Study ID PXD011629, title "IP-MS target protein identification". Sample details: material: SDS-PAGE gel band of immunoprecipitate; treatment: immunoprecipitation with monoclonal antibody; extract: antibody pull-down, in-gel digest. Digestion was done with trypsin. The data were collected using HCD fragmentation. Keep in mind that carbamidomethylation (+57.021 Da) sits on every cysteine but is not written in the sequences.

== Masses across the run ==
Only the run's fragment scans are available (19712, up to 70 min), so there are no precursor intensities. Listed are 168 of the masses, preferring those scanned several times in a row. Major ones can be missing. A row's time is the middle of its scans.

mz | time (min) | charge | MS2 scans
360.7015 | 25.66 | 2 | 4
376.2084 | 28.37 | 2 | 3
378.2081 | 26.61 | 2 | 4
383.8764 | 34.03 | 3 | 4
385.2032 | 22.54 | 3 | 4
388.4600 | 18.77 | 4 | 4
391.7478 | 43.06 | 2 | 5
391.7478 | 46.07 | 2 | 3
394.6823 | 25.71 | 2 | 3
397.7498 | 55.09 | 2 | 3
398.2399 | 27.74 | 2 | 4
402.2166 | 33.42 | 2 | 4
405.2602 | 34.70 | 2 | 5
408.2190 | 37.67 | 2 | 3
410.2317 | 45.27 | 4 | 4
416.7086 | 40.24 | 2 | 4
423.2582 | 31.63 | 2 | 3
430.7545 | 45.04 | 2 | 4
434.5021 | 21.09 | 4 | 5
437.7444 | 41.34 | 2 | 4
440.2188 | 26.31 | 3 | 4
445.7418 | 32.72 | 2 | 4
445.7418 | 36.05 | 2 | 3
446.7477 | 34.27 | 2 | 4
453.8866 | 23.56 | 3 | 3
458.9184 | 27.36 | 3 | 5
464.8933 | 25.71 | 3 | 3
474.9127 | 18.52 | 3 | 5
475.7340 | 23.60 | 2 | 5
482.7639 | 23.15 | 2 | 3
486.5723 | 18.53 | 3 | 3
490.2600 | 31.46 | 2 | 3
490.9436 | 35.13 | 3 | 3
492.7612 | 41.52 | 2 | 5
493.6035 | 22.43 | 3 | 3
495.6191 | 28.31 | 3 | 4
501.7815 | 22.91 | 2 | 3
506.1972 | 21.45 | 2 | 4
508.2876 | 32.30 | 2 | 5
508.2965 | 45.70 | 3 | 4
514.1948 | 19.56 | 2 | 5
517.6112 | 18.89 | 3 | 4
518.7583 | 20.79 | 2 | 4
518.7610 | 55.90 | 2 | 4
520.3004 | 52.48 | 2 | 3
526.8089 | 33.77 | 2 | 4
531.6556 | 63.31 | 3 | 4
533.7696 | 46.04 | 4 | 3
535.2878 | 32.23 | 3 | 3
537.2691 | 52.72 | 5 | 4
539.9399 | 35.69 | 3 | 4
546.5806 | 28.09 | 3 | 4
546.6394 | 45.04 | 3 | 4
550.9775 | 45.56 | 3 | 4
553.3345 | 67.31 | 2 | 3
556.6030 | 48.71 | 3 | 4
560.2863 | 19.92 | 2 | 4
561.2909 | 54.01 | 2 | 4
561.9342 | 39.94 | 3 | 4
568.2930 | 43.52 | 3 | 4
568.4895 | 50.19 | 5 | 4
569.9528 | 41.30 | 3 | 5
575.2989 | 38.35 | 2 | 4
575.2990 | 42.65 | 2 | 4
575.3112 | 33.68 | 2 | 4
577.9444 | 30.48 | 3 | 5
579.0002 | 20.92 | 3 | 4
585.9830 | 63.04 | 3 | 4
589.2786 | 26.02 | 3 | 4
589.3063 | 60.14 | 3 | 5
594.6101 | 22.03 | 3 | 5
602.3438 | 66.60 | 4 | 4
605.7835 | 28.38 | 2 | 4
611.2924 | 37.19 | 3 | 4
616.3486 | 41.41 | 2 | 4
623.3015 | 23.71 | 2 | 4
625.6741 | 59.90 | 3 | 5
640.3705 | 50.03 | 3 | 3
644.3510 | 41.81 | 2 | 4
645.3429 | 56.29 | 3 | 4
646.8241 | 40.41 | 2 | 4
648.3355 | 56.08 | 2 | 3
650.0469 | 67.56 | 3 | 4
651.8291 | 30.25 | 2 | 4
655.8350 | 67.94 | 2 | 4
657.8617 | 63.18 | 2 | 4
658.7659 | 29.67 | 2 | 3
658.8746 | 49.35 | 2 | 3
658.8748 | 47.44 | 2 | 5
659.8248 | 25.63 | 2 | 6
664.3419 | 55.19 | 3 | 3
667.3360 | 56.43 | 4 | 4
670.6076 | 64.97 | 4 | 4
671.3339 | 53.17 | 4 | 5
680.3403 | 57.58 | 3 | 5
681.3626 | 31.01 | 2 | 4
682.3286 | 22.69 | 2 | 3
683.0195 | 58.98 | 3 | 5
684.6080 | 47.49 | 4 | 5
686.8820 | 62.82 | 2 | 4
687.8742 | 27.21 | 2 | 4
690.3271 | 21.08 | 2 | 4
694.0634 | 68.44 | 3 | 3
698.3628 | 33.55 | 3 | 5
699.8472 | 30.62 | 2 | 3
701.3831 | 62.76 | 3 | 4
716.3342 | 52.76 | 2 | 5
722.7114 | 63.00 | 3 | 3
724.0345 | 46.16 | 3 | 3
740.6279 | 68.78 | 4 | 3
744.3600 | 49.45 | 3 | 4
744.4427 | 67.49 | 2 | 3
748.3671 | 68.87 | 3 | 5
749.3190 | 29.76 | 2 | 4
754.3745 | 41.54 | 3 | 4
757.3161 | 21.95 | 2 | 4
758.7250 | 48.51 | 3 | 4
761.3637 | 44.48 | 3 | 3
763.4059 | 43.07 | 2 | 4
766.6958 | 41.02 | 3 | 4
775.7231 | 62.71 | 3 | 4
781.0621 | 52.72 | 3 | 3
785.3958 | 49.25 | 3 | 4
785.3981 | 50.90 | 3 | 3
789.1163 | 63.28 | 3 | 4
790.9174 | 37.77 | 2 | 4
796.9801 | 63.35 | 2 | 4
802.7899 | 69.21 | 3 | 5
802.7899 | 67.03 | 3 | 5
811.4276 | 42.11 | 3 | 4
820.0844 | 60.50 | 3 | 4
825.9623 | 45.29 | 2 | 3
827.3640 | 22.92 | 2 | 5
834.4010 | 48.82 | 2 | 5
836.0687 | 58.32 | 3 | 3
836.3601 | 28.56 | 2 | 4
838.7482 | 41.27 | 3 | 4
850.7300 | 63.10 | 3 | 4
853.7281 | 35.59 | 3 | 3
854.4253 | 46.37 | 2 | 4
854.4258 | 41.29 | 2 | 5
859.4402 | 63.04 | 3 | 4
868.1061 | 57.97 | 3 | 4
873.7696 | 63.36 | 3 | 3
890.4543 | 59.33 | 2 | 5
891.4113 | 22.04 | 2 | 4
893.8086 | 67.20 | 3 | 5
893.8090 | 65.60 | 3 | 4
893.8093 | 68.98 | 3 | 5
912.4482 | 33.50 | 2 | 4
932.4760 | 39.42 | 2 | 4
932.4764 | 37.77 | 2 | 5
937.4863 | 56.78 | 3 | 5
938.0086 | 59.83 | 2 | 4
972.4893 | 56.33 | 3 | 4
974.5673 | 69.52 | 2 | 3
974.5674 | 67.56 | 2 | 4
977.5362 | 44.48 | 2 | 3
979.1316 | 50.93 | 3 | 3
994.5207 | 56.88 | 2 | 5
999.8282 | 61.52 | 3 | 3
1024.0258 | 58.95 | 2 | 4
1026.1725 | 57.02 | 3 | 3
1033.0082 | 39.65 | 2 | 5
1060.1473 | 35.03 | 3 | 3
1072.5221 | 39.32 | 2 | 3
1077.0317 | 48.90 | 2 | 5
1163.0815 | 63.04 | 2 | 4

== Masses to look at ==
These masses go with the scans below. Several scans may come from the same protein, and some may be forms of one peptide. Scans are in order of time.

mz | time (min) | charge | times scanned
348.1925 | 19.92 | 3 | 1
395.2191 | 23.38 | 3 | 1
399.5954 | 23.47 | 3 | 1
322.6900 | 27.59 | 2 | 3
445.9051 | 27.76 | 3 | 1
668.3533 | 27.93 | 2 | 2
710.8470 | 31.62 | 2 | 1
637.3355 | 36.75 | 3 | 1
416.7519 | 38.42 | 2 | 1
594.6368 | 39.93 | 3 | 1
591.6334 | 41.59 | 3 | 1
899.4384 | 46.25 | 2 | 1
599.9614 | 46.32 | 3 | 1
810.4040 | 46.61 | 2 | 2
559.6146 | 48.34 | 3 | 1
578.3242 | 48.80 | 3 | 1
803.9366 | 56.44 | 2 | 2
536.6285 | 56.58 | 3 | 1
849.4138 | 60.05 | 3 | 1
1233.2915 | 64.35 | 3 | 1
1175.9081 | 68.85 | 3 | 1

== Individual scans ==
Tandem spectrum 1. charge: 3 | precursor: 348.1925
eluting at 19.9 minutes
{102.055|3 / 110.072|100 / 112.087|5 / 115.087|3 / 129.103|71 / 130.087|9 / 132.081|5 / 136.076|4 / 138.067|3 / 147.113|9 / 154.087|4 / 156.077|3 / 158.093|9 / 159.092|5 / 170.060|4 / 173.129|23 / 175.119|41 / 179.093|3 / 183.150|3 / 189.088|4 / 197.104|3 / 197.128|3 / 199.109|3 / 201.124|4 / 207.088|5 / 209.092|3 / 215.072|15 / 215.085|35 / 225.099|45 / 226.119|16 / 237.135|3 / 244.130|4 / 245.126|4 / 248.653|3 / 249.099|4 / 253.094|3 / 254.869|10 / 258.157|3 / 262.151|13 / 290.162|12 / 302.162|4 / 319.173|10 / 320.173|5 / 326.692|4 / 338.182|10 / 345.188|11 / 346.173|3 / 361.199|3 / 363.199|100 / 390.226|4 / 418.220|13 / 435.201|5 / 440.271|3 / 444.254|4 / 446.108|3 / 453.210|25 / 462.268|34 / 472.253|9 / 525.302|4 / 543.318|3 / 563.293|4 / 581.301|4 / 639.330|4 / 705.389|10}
Assigned peaks: 175.119 y1 +R | 262.151 y2 +S | 363.199 y3 +T | 462.268 y4 +V | 705.389 y6 +DK | 225.099 b2 +HS | 338.182 b3 +I | 453.210 b4 +D | 581.301 b5 +K | 158.093 y1-NH3 | 245.126 y2-NH3 | 345.188 y3-H2O | 346.173 y3-NH3 | 444.254 y4-H2O | 207.088 b2-H2O | 320.173 b3-H2O | 435.201 b4-H2O | 563.293 b5-H2O | 197.104 a2 | 173.129 internal SI-CO | 189.088 internal TS | 201.124 internal SI | 244.130 internal DK | 110.072 imm. H | 112.087 imm. R-NH3
Sequence: HSIDKVTSR, secure, 99%

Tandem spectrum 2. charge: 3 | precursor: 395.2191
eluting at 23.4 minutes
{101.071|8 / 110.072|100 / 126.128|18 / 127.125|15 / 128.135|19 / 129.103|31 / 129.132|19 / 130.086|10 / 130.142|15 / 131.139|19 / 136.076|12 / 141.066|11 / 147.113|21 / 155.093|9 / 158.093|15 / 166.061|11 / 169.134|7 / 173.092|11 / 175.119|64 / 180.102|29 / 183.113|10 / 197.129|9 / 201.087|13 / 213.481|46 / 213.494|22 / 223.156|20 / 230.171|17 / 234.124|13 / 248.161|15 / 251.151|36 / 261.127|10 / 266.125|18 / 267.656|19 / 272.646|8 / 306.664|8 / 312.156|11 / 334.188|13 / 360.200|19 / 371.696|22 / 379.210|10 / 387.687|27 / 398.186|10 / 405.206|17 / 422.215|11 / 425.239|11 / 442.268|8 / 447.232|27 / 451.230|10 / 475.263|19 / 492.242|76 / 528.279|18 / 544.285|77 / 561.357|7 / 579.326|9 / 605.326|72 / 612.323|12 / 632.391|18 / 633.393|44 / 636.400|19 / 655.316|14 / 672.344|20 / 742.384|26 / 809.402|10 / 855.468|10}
Assigned peaks: 175.119 y1 +R | 405.206 y3 +TE | 492.242 y4 +S | 605.326 y5 +L | 742.384 y6 +H | 371.696 y6++ | 855.468 y7 +L | 528.279 y9++ +AE | 442.268 b4 | 579.326 b5 +H | 158.093 y1-NH3 | 183.113 b2-NH3 | 312.156 b3-NH3 | 425.239 b4-NH3 | 451.230 internal AELH | 110.072 imm. H
Sequence: KAELHLSTER, secure, 99%

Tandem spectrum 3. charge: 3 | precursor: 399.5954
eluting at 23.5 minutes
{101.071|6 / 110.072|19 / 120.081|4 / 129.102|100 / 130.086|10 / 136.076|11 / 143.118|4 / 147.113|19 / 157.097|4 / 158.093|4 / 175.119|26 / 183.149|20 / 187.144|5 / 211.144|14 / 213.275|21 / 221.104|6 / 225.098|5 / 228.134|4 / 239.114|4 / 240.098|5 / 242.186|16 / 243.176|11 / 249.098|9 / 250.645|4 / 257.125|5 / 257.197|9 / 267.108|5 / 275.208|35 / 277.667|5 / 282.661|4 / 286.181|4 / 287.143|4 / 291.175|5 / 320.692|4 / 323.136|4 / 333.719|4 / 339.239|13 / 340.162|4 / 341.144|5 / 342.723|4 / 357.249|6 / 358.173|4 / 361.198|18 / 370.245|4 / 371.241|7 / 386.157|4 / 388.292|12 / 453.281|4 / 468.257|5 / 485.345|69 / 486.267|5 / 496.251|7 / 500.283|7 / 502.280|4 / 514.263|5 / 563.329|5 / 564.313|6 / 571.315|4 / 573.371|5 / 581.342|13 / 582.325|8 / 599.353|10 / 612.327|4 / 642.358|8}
Assigned peaks: 147.113 y1 +K | 275.208 y2 +K | 388.292 y3 +L | 485.345 y4 +P | 243.176 y4++ | 242.186 b2 +LK | 370.245 b3 +Q | 599.353 b5 +QT | 129.102 y1-H2O | 130.086 y1-NH3 | 257.197 y2-H2O | 581.342 b5-H2O | 582.325 b5-NH3 | 291.175 b5-H2O++ | 453.281 b8-NH3++ | 339.239 internal PLK | 340.162 internal QQT-H2O | 358.173 internal QQT | 486.267 internal KQQT | 101.071 imm. Q
Sequence: LKQQTIPLKK, secure, 99%

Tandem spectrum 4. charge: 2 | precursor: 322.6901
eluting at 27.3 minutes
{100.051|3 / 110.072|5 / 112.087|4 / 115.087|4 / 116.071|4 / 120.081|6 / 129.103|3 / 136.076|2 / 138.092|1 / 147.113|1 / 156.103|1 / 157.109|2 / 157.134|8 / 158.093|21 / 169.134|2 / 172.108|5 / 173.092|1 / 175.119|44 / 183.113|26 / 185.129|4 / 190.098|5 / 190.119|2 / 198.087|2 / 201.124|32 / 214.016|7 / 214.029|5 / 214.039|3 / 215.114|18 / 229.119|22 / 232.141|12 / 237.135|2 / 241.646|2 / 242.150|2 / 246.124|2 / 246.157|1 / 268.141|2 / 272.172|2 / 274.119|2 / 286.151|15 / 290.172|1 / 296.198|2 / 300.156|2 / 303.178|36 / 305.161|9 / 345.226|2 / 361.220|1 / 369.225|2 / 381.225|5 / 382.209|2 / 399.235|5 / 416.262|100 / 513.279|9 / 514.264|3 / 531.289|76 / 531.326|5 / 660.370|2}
Assigned peaks: no assignments
Sequence: unknown

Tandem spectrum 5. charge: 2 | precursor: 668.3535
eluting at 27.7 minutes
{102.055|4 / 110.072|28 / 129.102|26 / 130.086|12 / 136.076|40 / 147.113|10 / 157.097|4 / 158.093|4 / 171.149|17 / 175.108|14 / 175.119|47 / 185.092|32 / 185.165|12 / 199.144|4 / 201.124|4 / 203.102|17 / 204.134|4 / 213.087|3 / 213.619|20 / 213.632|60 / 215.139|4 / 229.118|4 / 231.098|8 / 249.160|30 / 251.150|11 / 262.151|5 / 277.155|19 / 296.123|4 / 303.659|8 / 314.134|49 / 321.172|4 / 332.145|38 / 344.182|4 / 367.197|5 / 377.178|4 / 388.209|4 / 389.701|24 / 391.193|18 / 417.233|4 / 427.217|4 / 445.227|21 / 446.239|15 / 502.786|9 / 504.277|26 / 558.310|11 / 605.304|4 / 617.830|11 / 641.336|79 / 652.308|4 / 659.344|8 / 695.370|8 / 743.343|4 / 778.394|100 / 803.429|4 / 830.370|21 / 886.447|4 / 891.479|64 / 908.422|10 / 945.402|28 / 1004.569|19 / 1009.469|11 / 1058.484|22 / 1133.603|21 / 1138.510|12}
Assigned peaks: 175.119 y1 +R | 391.193 y3 +SE | 504.277 y4 +L | 641.336 y5 +H | 321.172 y5++ | 778.394 y6 +H | 389.701 y6++ | 891.479 y7 +L | 446.239 y7++ | 1004.569 y8 +I | 502.786 y8++ | 1133.603 y9 +E | 617.830 y10++ +T | 203.102 b2 +TT | 332.145 b3 +E | 445.227 b4 +I | 558.310 b5 +L | 695.370 b6 +H | 158.093 y1-NH3 | 185.092 b2-H2O | 314.134 b3-H2O | 427.217 b4-H2O | 175.108 a2 | 417.233 a4 | 659.344 parent-H2O++ | 201.124 internal LS | 213.087 internal TE-H2O | 231.098 internal TE | 251.150 internal LH | 344.182 internal TEI | 388.209 internal LHH | 102.055 imm. E | 110.072 imm. H
Sequence: TTEILHHLSER, secure, 99%

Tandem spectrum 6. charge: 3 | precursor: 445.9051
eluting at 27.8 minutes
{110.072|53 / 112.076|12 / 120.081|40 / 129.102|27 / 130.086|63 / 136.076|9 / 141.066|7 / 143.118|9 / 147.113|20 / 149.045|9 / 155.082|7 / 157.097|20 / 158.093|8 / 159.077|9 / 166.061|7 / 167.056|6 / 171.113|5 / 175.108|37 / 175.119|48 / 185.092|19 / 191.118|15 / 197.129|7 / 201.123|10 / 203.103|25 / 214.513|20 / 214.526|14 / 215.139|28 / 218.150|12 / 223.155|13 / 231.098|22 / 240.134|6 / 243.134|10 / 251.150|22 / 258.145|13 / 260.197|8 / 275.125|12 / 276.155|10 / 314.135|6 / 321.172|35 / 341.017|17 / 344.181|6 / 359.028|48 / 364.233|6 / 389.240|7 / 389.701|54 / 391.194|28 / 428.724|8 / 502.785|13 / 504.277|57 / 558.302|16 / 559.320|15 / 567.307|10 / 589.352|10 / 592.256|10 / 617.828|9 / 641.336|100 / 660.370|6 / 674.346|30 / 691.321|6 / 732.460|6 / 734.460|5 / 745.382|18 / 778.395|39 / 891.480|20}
Same neutral mass as scan 5, at another charge and at about the same time. The peaks in common include scan 5's y4, y5, y5++, y6, y6++, y7, y8++ and y10++.
Assigned peaks: 175.119 y1 +R | 391.194 y3 +SE | 504.277 y4 +L | 641.336 y5 +H | 321.172 y5++ | 778.395 y6 +H | 389.701 y6++ | 891.480 y7 +L | 502.785 y8++ +I | 567.307 y9++ +E | 617.828 y10++ +T | 203.103 b2 +TT | 158.093 y1-NH3 | 558.302 y9-H2O++ | 185.092 b2-H2O | 314.135 b3-H2O | 175.108 a2 | 201.123 internal LS | 215.139 internal EI-CO | 223.155 internal LH-CO | 231.098 internal TE | 243.134 internal EI | 251.150 internal LH | 275.125 internal HH | 344.181 internal TEI | 364.233 internal ILH | 110.072 imm. H
Sequence: TTEILHHLSER, secure, 99%

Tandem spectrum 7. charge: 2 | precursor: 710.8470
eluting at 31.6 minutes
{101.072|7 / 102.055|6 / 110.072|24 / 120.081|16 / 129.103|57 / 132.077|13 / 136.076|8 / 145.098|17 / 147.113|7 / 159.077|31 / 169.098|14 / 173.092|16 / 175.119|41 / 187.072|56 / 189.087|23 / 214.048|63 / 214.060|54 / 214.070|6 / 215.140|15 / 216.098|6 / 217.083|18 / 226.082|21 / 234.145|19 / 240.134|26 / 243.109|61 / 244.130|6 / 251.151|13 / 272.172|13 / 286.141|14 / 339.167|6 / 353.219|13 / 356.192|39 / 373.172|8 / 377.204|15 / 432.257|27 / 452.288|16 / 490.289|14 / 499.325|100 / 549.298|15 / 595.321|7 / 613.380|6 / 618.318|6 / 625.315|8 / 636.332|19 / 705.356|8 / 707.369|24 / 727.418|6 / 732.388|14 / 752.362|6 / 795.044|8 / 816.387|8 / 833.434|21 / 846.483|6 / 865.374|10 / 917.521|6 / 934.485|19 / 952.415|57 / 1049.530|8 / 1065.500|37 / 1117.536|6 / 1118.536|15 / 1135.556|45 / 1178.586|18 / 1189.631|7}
Assigned peaks: 175.119 y1 +R | 432.257 y4 +GTV | 618.318 y6 +AD | 705.356 y7 +S | 952.415 y9 +SC | 1065.500 y10 +L | 1178.586 y11 +L | 243.109 b2 +NQ | 356.192 b3 +L | 226.082 b2-NH3 | 339.167 b3-NH3 | 373.172 internal DGTV | 101.072 imm. Q
Sequence: NQLLSCSADGTVR, secure, 99%

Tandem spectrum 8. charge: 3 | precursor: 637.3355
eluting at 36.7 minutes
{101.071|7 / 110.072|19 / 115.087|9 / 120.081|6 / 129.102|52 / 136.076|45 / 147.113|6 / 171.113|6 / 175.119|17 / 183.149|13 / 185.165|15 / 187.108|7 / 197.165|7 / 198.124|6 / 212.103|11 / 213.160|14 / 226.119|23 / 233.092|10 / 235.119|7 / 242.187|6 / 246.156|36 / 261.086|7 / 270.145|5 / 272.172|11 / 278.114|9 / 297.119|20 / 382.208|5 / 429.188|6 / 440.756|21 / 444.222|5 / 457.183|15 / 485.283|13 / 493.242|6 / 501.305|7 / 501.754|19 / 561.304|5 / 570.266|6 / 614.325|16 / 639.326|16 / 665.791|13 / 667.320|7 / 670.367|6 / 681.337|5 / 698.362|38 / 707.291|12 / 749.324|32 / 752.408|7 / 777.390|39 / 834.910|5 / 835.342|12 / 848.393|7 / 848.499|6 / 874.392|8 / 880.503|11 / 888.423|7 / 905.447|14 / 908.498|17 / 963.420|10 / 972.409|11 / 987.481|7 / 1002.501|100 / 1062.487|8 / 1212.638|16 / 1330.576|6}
Assigned peaks: 175.119 y1 +R | 272.172 y2 +P | 485.283 y4 +VN | 614.325 y5 +E | 777.390 y6 +Y | 905.447 y7 +Q | 1002.501 y8 +P | 501.754 y8++ | 1212.638 y10 +PI | 834.910 y14++ | 242.187 b2 +KI | 561.304 b5 +FGD | 698.362 b6 +H | 908.498 b8 +PI | 888.423 y7-NH3 | 444.222 y7-H2O++ | 493.242 y8-NH3++ | 681.337 b6-NH3 | 670.367 a6 | 880.503 a8 | 198.124 internal PQ-CO | 212.103 internal NP | 226.119 internal PQ | 235.119 internal HP | 457.183 internal FGDH | 101.071 imm. Q | 110.072 imm. H | 120.081 imm. F | 136.076 imm. Y
Sequence: KIFGDHPIPQYEVNPR, secure, 99%

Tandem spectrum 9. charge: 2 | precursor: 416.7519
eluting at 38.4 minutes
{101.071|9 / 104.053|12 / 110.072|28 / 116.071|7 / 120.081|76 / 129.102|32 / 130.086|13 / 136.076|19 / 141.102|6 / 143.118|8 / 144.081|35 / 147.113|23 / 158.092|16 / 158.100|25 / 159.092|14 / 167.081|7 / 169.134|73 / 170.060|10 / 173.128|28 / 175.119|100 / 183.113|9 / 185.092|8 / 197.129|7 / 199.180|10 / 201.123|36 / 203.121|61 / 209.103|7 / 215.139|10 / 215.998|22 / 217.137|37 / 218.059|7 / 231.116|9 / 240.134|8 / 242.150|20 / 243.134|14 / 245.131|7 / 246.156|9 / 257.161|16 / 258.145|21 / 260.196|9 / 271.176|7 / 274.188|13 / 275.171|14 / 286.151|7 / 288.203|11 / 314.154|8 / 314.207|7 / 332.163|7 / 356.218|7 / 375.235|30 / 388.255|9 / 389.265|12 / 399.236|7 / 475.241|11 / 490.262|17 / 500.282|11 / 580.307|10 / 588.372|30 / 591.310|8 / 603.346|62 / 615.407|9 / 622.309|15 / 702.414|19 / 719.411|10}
Assigned peaks: 147.113 y1 +K | 275.171 y2 +Q | 388.255 y3 +I | 588.372 y5 +SL | 719.411 y6 +M | 245.131 b2 +LM | 332.163 b3 +S | 129.102 y1-H2O | 130.086 y1-NH3 | 257.161 y2-H2O | 258.145 y2-NH3 | 314.154 b3-H2O | 217.137 a2 | 101.071 imm. Q | 104.053 imm. M
Sequence: LMSLIQK, secure, 99%

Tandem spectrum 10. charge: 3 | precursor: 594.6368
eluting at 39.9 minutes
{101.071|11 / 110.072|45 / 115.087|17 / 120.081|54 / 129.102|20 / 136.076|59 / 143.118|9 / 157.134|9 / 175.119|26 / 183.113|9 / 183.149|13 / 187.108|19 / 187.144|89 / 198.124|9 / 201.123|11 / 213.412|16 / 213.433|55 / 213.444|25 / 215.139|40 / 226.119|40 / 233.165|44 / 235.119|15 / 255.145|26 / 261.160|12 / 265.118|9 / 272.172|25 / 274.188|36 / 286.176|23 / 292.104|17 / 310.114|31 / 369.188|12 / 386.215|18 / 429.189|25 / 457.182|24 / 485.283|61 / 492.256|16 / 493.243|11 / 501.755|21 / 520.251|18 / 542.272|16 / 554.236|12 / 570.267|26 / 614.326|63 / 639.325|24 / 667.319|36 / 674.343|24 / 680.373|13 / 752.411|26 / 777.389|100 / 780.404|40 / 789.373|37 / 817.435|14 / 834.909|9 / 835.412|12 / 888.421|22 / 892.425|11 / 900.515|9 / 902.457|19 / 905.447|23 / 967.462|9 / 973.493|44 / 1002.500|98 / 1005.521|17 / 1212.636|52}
Compared with scan 8, this peptide measures about 128.10 Da lighter. Recurring here: scan 8's y4, y5, y6, y7, y8, y8++, y10 and y14++. Moved by the same mass: scan 8's b6 to 570.267 (b5 here), b8 to 780.404 (b7 here).
Assigned peaks: 175.119 y1 +R | 272.172 y2 +P | 386.215 y3 +N | 485.283 y4 +V | 614.326 y5 +E | 777.389 y6 +Y | 905.447 y7 +Q | 1002.500 y8 +P | 501.755 y8++ | 1212.636 y10 +PI | 834.909 y14++ | 261.160 b2 +IF | 570.267 b5 +GDH | 667.319 b6 +P | 780.404 b7 +I | 1005.521 b9 +PQ | 255.145 y2-NH3 | 369.188 y3-NH3 | 888.421 y7-NH3 | 493.243 y8-NH3++ | 233.165 a2 | 542.272 a5 | 639.325 a6 | 752.411 a7 | 198.124 internal PQ-CO | 226.119 internal PQ | 235.119 internal HP | 310.114 internal GDH | 457.182 internal FGDH | 101.071 imm. Q | 110.072 imm. H | 120.081 imm. F | 136.076 imm. Y | 835.412 y14++ isotope
Sequence: IFGDHPIPQYEVNPR, secure, 99%

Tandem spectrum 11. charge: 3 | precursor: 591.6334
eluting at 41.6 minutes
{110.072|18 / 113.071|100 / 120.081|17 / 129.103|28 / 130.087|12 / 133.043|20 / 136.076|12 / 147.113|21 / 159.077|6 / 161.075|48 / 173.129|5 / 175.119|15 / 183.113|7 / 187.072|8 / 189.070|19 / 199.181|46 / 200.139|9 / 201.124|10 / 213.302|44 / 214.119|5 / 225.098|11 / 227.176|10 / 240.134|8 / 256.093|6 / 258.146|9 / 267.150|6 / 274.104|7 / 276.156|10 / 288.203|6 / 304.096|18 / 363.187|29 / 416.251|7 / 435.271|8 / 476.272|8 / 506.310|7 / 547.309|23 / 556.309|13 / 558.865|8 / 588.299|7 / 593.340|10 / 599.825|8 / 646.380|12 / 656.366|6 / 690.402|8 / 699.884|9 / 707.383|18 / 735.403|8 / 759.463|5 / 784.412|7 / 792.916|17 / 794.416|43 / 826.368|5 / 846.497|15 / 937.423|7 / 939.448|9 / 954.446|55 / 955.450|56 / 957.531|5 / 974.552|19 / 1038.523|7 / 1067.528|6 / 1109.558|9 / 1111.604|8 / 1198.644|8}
Assigned peaks: 147.113 y1 +K | 276.156 y2 +E | 363.187 y3 +S | 476.272 y4 +L | 547.309 y5 +A | 646.380 y6 +V | 759.463 y7 +L | 846.497 y8 +S | 974.552 y9 +Q | 1111.604 y10 +H | 556.309 y10++ | 1198.644 y11 +S | 599.825 y11++ | 656.366 y12++ +L | 699.884 y13++ +S | 735.403 y14++ +A | 792.916 y15++ +D | 189.070 b2 +GM | 304.096 b3 +D | 129.103 y1-H2O | 130.087 y1-NH3 | 258.146 y2-H2O | 957.531 y9-NH3 | 161.075 a2 | 256.093 internal DAS-H2O | 274.104 internal DAS | 110.072 imm. H
Sequence: GMDASLSHQSLVALSEK, secure, 99%

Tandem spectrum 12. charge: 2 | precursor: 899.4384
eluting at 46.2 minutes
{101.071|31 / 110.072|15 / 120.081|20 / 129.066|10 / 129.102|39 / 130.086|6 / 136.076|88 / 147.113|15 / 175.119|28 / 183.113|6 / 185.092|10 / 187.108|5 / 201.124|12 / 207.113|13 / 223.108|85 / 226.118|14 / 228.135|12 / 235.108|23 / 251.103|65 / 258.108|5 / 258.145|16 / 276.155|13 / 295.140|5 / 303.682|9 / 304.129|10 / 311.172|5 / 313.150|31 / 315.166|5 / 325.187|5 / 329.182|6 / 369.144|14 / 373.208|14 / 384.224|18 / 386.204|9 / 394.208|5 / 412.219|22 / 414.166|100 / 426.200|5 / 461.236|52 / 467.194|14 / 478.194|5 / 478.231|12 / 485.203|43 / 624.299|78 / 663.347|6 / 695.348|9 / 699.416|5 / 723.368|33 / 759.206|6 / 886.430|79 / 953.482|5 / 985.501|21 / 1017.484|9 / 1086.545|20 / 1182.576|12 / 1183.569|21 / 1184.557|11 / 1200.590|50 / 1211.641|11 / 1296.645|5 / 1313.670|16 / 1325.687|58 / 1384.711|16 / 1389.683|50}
Assigned peaks: 147.113 y1 +K | 276.155 y2 +E | 461.236 y4 +GQ | 624.299 y5 +Y | 723.368 y6 +V | 886.430 y7 +Y | 985.501 y8 +V | 1086.545 y9 +T | 1200.590 y10 +N | 1313.670 y11 +I | 1384.711 y12 +A | 251.103 b2 +SY | 414.166 b3 +Y | 485.203 b4 +A | 129.102 y1-H2O | 130.086 y1-NH3 | 258.145 y2-H2O | 386.204 y3-H2O | 1182.576 y10-H2O | 1183.569 y10-NH3 | 1296.645 y11-NH3 | 467.194 b4-H2O | 223.108 a2 | 183.113 internal TV-H2O | 201.124 internal TV | 207.113 internal YA-CO | 228.135 internal IN | 235.108 internal YA | 258.108 internal QE | 311.172 internal INT-H2O | 315.166 internal NTV | 329.182 internal INT | 426.200 internal YVY | 478.194 internal YGQE | 478.231 internal NTVY | 101.071 imm. Q | 136.076 imm. Y
Sequence: SYYAINTVYVYGQEK, secure, 99%

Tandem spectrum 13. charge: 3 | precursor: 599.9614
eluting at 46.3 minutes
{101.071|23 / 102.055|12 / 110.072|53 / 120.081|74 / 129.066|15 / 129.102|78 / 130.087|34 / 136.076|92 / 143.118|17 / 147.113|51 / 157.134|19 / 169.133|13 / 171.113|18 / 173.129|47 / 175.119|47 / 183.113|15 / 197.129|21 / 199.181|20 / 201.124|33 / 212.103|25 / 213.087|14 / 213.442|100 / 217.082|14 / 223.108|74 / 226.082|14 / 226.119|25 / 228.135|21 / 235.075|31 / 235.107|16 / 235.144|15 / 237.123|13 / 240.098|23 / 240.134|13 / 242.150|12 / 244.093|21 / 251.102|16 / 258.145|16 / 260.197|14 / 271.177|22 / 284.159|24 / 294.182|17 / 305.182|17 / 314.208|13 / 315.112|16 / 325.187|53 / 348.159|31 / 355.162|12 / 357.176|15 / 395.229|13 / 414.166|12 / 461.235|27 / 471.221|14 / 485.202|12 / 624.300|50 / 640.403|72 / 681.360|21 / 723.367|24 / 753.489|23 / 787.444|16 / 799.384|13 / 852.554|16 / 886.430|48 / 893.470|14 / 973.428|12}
The same neutral mass as scan 12, at another charge and at about the same time. Shared peaks include that scan's b2, b3, b4, y1, y4, y5, y6 and y7.
Assigned peaks: 147.113 y1 +K | 461.235 y4 +GQE | 624.300 y5 +Y | 723.367 y6 +V | 886.430 y7 +Y | 251.102 b2 +SY | 414.166 b3 +Y | 485.202 b4 +A | 129.102 y1-H2O | 130.087 y1-NH3 | 258.145 y2-H2O | 223.108 a2 | 101.071 imm. Q | 102.055 imm. E | 136.076 imm. Y
Sequence: SYYAINTVYVYGQEK, secure, 99%

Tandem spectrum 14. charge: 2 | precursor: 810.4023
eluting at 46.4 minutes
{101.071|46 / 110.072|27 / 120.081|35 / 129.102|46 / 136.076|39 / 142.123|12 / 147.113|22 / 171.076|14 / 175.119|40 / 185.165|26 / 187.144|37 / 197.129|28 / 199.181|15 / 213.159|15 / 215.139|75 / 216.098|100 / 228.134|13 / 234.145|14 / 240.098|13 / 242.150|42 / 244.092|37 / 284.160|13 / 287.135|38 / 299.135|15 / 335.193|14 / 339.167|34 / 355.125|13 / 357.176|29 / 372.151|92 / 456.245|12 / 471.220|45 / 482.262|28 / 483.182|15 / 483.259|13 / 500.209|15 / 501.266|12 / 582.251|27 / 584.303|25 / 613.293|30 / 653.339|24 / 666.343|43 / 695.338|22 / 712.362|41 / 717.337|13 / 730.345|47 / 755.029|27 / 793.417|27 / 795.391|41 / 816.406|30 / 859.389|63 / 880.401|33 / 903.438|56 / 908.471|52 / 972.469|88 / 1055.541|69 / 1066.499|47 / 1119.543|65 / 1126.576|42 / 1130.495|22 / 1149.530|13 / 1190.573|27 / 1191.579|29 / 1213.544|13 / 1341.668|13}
Assigned peaks: 147.113 y1 +K | 234.145 y2 +S | 335.193 y3 +T | 482.262 y4 +F | 730.345 y6 +TM(ox) | 859.389 y7 +E | 972.469 y8 +I | 1119.543 y9 +F | 1190.573 y10 +A | 215.139 b2 +LT | 501.266 b5 +SQA | 129.102 y1-H2O | 666.343 y6-CH4SO | 795.391 y7-CH4SO | 908.471 y8-CH4SO | 1055.541 y9-CH4SO | 1126.576 y10-CH4SO | 1341.668 y12-CH4SO | 197.129 b2-H2O | 284.160 b3-H2O | 483.259 b5-H2O | 187.144 a2 | 287.135 internal SQA | 101.071 imm. Q | 120.081 imm. F | 1191.579 y10 isotope
Sequence: LTSQAFIETM(ox)FTSK, secure, 99%

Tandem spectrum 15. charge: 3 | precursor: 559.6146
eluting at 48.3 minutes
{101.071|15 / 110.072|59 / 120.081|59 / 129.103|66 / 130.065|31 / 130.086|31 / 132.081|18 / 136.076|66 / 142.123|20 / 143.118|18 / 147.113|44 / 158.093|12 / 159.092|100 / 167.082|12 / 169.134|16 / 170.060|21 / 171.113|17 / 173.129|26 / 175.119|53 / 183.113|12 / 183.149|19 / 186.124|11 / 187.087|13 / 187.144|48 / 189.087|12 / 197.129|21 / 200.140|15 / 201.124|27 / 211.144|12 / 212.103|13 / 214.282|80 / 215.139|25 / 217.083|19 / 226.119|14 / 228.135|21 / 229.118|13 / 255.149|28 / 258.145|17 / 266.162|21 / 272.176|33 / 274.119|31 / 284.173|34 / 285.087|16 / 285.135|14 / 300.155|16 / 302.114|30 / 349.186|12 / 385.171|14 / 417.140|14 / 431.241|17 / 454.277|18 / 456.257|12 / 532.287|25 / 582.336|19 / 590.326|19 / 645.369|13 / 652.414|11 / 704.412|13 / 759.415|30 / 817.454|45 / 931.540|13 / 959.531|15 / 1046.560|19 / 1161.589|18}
Assigned peaks: 147.113 y1 +K | 284.173 y2 +H | 431.241 y3 +F | 532.287 y4 +T | 645.369 y5 +L | 759.415 y6 +N | 959.531 y8 +SI | 1046.560 y9 +S | 1161.589 y10 +D | 215.139 b2 +IT | 129.103 y1-H2O | 130.086 y1-NH3 | 266.162 y2-H2O | 197.129 b2-H2O | 187.144 a2 | 417.140 internal DWD | 110.072 imm. H | 120.081 imm. F | 159.092 imm. W
Sequence: ITDWDSSINLTFHK, secure, 99%

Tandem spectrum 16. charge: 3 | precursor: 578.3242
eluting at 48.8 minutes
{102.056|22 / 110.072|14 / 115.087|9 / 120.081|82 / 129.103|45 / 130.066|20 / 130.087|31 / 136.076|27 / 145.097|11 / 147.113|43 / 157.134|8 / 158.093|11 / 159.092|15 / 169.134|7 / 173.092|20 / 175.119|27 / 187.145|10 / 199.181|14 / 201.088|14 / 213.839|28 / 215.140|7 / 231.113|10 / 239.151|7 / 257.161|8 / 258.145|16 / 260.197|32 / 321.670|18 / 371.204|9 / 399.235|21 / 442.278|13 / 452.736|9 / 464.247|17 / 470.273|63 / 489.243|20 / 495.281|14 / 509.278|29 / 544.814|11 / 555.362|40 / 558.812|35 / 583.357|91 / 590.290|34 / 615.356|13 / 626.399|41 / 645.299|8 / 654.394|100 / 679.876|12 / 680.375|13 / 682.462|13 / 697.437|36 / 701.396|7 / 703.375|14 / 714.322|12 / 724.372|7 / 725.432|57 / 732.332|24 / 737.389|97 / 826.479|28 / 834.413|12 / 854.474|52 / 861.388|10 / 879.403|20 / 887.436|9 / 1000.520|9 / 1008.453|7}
Assigned peaks: 147.113 y1 +K | 260.197 y2 +L | 371.204 b3 +VRD | 321.670 b5++ +RD | 452.736 b7++ +VY | 509.278 b8++ +L | 558.812 b9++ +V | 615.356 b10++ +I | 679.876 b11++ +E | 737.389 b12++ +D | 129.103 y1-H2O | 130.087 y1-NH3 | 239.151 b2-NH3 | 724.372 b6-NH3 | 887.436 b7-NH3 | 1000.520 b8-NH3 | 102.056 imm. E | 136.076 imm. Y | 680.375 b11++ isotope
Sequence: VRDRDVYLVIEDLK, secure, 99%

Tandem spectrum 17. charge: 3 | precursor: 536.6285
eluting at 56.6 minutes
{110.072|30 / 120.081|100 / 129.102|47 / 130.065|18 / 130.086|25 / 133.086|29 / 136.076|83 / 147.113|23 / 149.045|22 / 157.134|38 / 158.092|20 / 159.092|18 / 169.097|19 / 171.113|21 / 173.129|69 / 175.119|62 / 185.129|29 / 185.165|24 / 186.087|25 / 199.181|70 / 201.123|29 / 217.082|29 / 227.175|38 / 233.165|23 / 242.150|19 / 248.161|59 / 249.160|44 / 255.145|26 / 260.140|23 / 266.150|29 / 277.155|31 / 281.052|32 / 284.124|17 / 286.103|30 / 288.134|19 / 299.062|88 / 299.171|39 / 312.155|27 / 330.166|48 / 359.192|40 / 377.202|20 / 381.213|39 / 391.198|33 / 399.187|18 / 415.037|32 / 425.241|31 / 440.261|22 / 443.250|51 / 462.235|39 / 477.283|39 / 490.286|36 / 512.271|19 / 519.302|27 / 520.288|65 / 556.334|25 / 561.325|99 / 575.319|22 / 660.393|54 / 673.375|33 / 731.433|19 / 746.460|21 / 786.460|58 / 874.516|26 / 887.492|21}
Assigned peaks: 147.113 y1 +K | 248.161 y2 +T | 377.202 y3 +E | 490.286 y4 +L | 561.325 y5 +A | 660.393 y6 +V | 731.433 y7 +A | 277.155 b2 +YL | 391.198 b3 +N | 462.235 b4 +A | 575.319 b5 +L | 129.102 y1-H2O | 130.086 y1-NH3 | 359.192 y3-H2O | 249.160 a2 | 242.150 internal AVA | 299.171 internal LNA | 136.076 imm. Y
Sequence: YLNALVDSAVALETK picked at isotope +1, secure, 99%

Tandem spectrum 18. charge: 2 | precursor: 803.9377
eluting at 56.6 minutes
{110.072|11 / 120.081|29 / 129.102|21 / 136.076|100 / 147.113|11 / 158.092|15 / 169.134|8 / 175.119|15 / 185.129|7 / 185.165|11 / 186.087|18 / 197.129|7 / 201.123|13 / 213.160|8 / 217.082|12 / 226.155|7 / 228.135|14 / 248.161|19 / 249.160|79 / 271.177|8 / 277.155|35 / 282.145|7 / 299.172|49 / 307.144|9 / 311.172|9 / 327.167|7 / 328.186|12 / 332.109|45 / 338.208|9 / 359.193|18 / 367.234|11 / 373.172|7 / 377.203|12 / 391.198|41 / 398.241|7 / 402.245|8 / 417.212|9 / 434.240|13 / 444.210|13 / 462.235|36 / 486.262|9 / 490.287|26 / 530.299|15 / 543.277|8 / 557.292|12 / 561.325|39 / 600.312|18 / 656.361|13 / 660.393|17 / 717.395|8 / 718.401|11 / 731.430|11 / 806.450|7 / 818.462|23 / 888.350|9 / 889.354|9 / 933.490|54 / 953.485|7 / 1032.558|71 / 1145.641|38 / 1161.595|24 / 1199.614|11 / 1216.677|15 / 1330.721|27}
Assigned peaks: 147.113 y1 +K | 248.161 y2 +T | 377.203 y3 +E | 490.287 y4 +L | 561.325 y5 +A | 660.393 y6 +V | 731.430 y7 +A | 818.462 y8 +S | 933.490 y9 +D | 1032.558 y10 +V | 1145.641 y11 +L | 1216.677 y12 +A | 1330.721 y13 +N | 277.155 b2 +YL | 391.198 b3 +N | 462.235 b4 +A | 129.102 y1-H2O | 359.193 y3-H2O | 249.160 a2 | 434.240 a4 | 158.092 internal NA-CO | 185.129 internal AL | 185.165 internal LV-CO | 186.087 internal NA | 213.160 internal LV | 228.135 internal LN | 299.172 internal LNA | 328.186 internal LVD | 373.172 internal VDSA | 398.241 internal NALV | 136.076 imm. Y
Sequence: YLNALVDSAVALETK, secure, 99%

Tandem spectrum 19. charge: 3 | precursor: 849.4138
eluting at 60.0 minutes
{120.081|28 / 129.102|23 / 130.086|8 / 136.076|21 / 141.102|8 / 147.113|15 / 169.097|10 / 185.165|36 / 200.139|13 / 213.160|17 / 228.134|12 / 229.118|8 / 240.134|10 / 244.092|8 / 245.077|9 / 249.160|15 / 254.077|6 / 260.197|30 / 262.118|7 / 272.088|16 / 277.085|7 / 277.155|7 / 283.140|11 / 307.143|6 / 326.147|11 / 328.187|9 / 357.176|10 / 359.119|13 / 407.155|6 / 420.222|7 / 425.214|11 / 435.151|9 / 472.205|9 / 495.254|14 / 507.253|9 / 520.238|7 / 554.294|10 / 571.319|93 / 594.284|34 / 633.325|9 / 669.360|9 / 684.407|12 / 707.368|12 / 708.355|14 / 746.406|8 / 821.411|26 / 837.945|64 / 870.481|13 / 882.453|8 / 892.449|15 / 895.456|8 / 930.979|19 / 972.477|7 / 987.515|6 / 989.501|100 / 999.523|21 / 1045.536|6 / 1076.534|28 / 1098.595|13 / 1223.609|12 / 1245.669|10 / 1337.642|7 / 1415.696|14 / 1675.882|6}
Assigned peaks: 420.222 y4 | 507.253 y5 +S | 594.284 y6 +S | 707.368 y7 +L | 821.411 y8 +N | 892.449 y9 +A | 989.501 y10 +P | 495.254 y10++ | 1076.534 y11 +S | 1223.609 y12 +F | 1337.642 y13 +N | 277.155 b2 +YL | 520.238 b4 +QD | 633.325 b5 +L | 746.406 b6 +L | 972.477 y10-NH3 | 249.160 a2 | 283.140 internal PAN | 357.176 internal LQD | 120.081 imm. F | 136.076 imm. Y
Sequence: YLQDLLM(ox)ESVNFSPANLSSTGSR picked at isotope +1, secure, 99%

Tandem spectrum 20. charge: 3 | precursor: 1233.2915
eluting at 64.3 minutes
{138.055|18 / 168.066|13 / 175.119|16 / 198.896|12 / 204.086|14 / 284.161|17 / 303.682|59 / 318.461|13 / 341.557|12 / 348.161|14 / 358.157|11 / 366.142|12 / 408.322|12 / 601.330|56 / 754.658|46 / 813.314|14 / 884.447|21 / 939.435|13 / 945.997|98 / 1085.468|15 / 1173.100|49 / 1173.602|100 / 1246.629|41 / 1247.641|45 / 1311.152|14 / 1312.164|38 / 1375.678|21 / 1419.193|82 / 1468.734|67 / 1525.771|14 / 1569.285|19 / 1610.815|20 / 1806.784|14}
Assigned peaks: 175.119 y1 +R | 601.330 y5 | 884.447 y8 +PAD | 945.997 y17++ | 1173.100 y21++ | 1246.629 y22++ +F | 1311.152 y23++ +E | 1375.678 y24++ +E | 1419.193 y25++ +S | 1468.734 y26++ +V | 284.161 b3-H2O | 348.161 internal IM(ox)S | 1173.602 y21++ isotope
Sequence: TSLIM(ox)SLVSEEFPEEVPPRAEEITIPADVTPER, probable, 90%

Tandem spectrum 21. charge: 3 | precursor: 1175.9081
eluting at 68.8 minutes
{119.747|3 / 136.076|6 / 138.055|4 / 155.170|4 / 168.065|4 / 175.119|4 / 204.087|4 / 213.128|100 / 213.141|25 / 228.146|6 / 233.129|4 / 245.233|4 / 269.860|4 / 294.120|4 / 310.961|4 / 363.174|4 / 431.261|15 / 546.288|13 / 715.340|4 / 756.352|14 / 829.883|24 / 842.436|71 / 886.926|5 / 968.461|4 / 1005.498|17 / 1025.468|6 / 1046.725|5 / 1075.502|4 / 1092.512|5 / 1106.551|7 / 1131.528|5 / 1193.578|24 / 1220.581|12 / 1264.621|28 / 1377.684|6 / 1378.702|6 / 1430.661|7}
Assigned peaks: 431.261 y4 | 546.288 y5 +N(deam) | 842.436 y8 +PAQ | 1005.498 y9 +Y | 1106.551 y10 +T | 1193.578 y11 +S | 1264.621 y12 +A | 1377.684 y13 +I | 228.146 b2 +AR | 1092.512 b10 | 1220.581 b11 +Q | 756.352 b13++ +YQ | 829.883 b14++ +F | 1025.468 b17++ +LYD | 136.076 imm. Y
Sequence: ARPGM(ox)VSTFEQYQFLYDVIASTYPAQN(deam)GQVK, favoured, 80% / ARP(ox)GMVSTFEQYQFLYDVIASTYPAQN(deam)GQVK, outside chance, 10%
Localization is not certain.

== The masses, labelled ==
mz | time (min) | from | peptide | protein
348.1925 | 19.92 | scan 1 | HSIDKVTSR | RHOT1
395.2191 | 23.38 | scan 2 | KAELHLSTER | HAUS1
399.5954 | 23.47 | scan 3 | LKQQTIPLKK | HAUS1
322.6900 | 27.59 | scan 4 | unknown | -
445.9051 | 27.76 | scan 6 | TTEILHHLSER | HAUS1
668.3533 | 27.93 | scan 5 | TTEILHHLSER | HAUS1
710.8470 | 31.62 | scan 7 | NQLLSCSADGTVR | STRN3
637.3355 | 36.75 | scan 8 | KIFGDHPIPQYEVNPR | HAUS1
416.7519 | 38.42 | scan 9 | LMSLIQK | XPNPEP3
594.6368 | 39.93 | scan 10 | IFGDHPIPQYEVNPR | HAUS1
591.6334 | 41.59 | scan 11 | GMDASLSHQSLVALSEK | HAUS1
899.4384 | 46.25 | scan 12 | SYYAINTVYVYGQEK | RHOT1
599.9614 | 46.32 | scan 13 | SYYAINTVYVYGQEK | RHOT1
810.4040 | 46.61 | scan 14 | LTSQAFIETM(ox)FTSK | XPNPEP3
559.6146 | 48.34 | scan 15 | ITDWDSSINLTFHK | SCFD2
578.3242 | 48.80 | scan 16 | VRDRDVYLVIEDLK | HAUS1
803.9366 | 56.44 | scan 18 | YLNALVDSAVALETK | HAUS1
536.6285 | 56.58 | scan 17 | YLNALVDSAVALETK picked at isotope +1 | HAUS1
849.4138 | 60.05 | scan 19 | YLQDLLM(ox)ESVNFSPANLSSTGSR picked at isotope +1 | HAUS1
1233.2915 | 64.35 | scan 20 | TSLIM(ox)SLVSEEFPEEVPPRAEEITIPADVTPER | RHOT1
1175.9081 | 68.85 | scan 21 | ARPGM(ox)VSTFEQYQFLYDVIASTYPAQN(deam)GQVK (site uncertain) | PTPRC

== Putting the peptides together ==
- Scans 1, 12, 13 and 20: 3 peptides of Mitochondrial Rho GTPase 1 (RHOT1, Q8IXI2, Homo sapiens). These scans cover residues 18-50, 88-96 and 455-469 of its 618 residues.
- Scans 2, 3, 5, 6, 8, 10, 11, 16, 17, 18 and 19: 9 peptides of HAUS augmin-like complex subunit 1 (HAUS1, Q96CS2, Homo sapiens). These scans cover residues 17-43, 46-59, 71-108, 163-172, 207-223 and 227-236 of its 278 residues.
- Scans 9 and 14: 2 peptides of Xaa-Pro aminopeptidase 3 (XPNPEP3, Q9NQH7, Homo sapiens). These scans cover residues 79-85 and 261-274 of its 507 residues.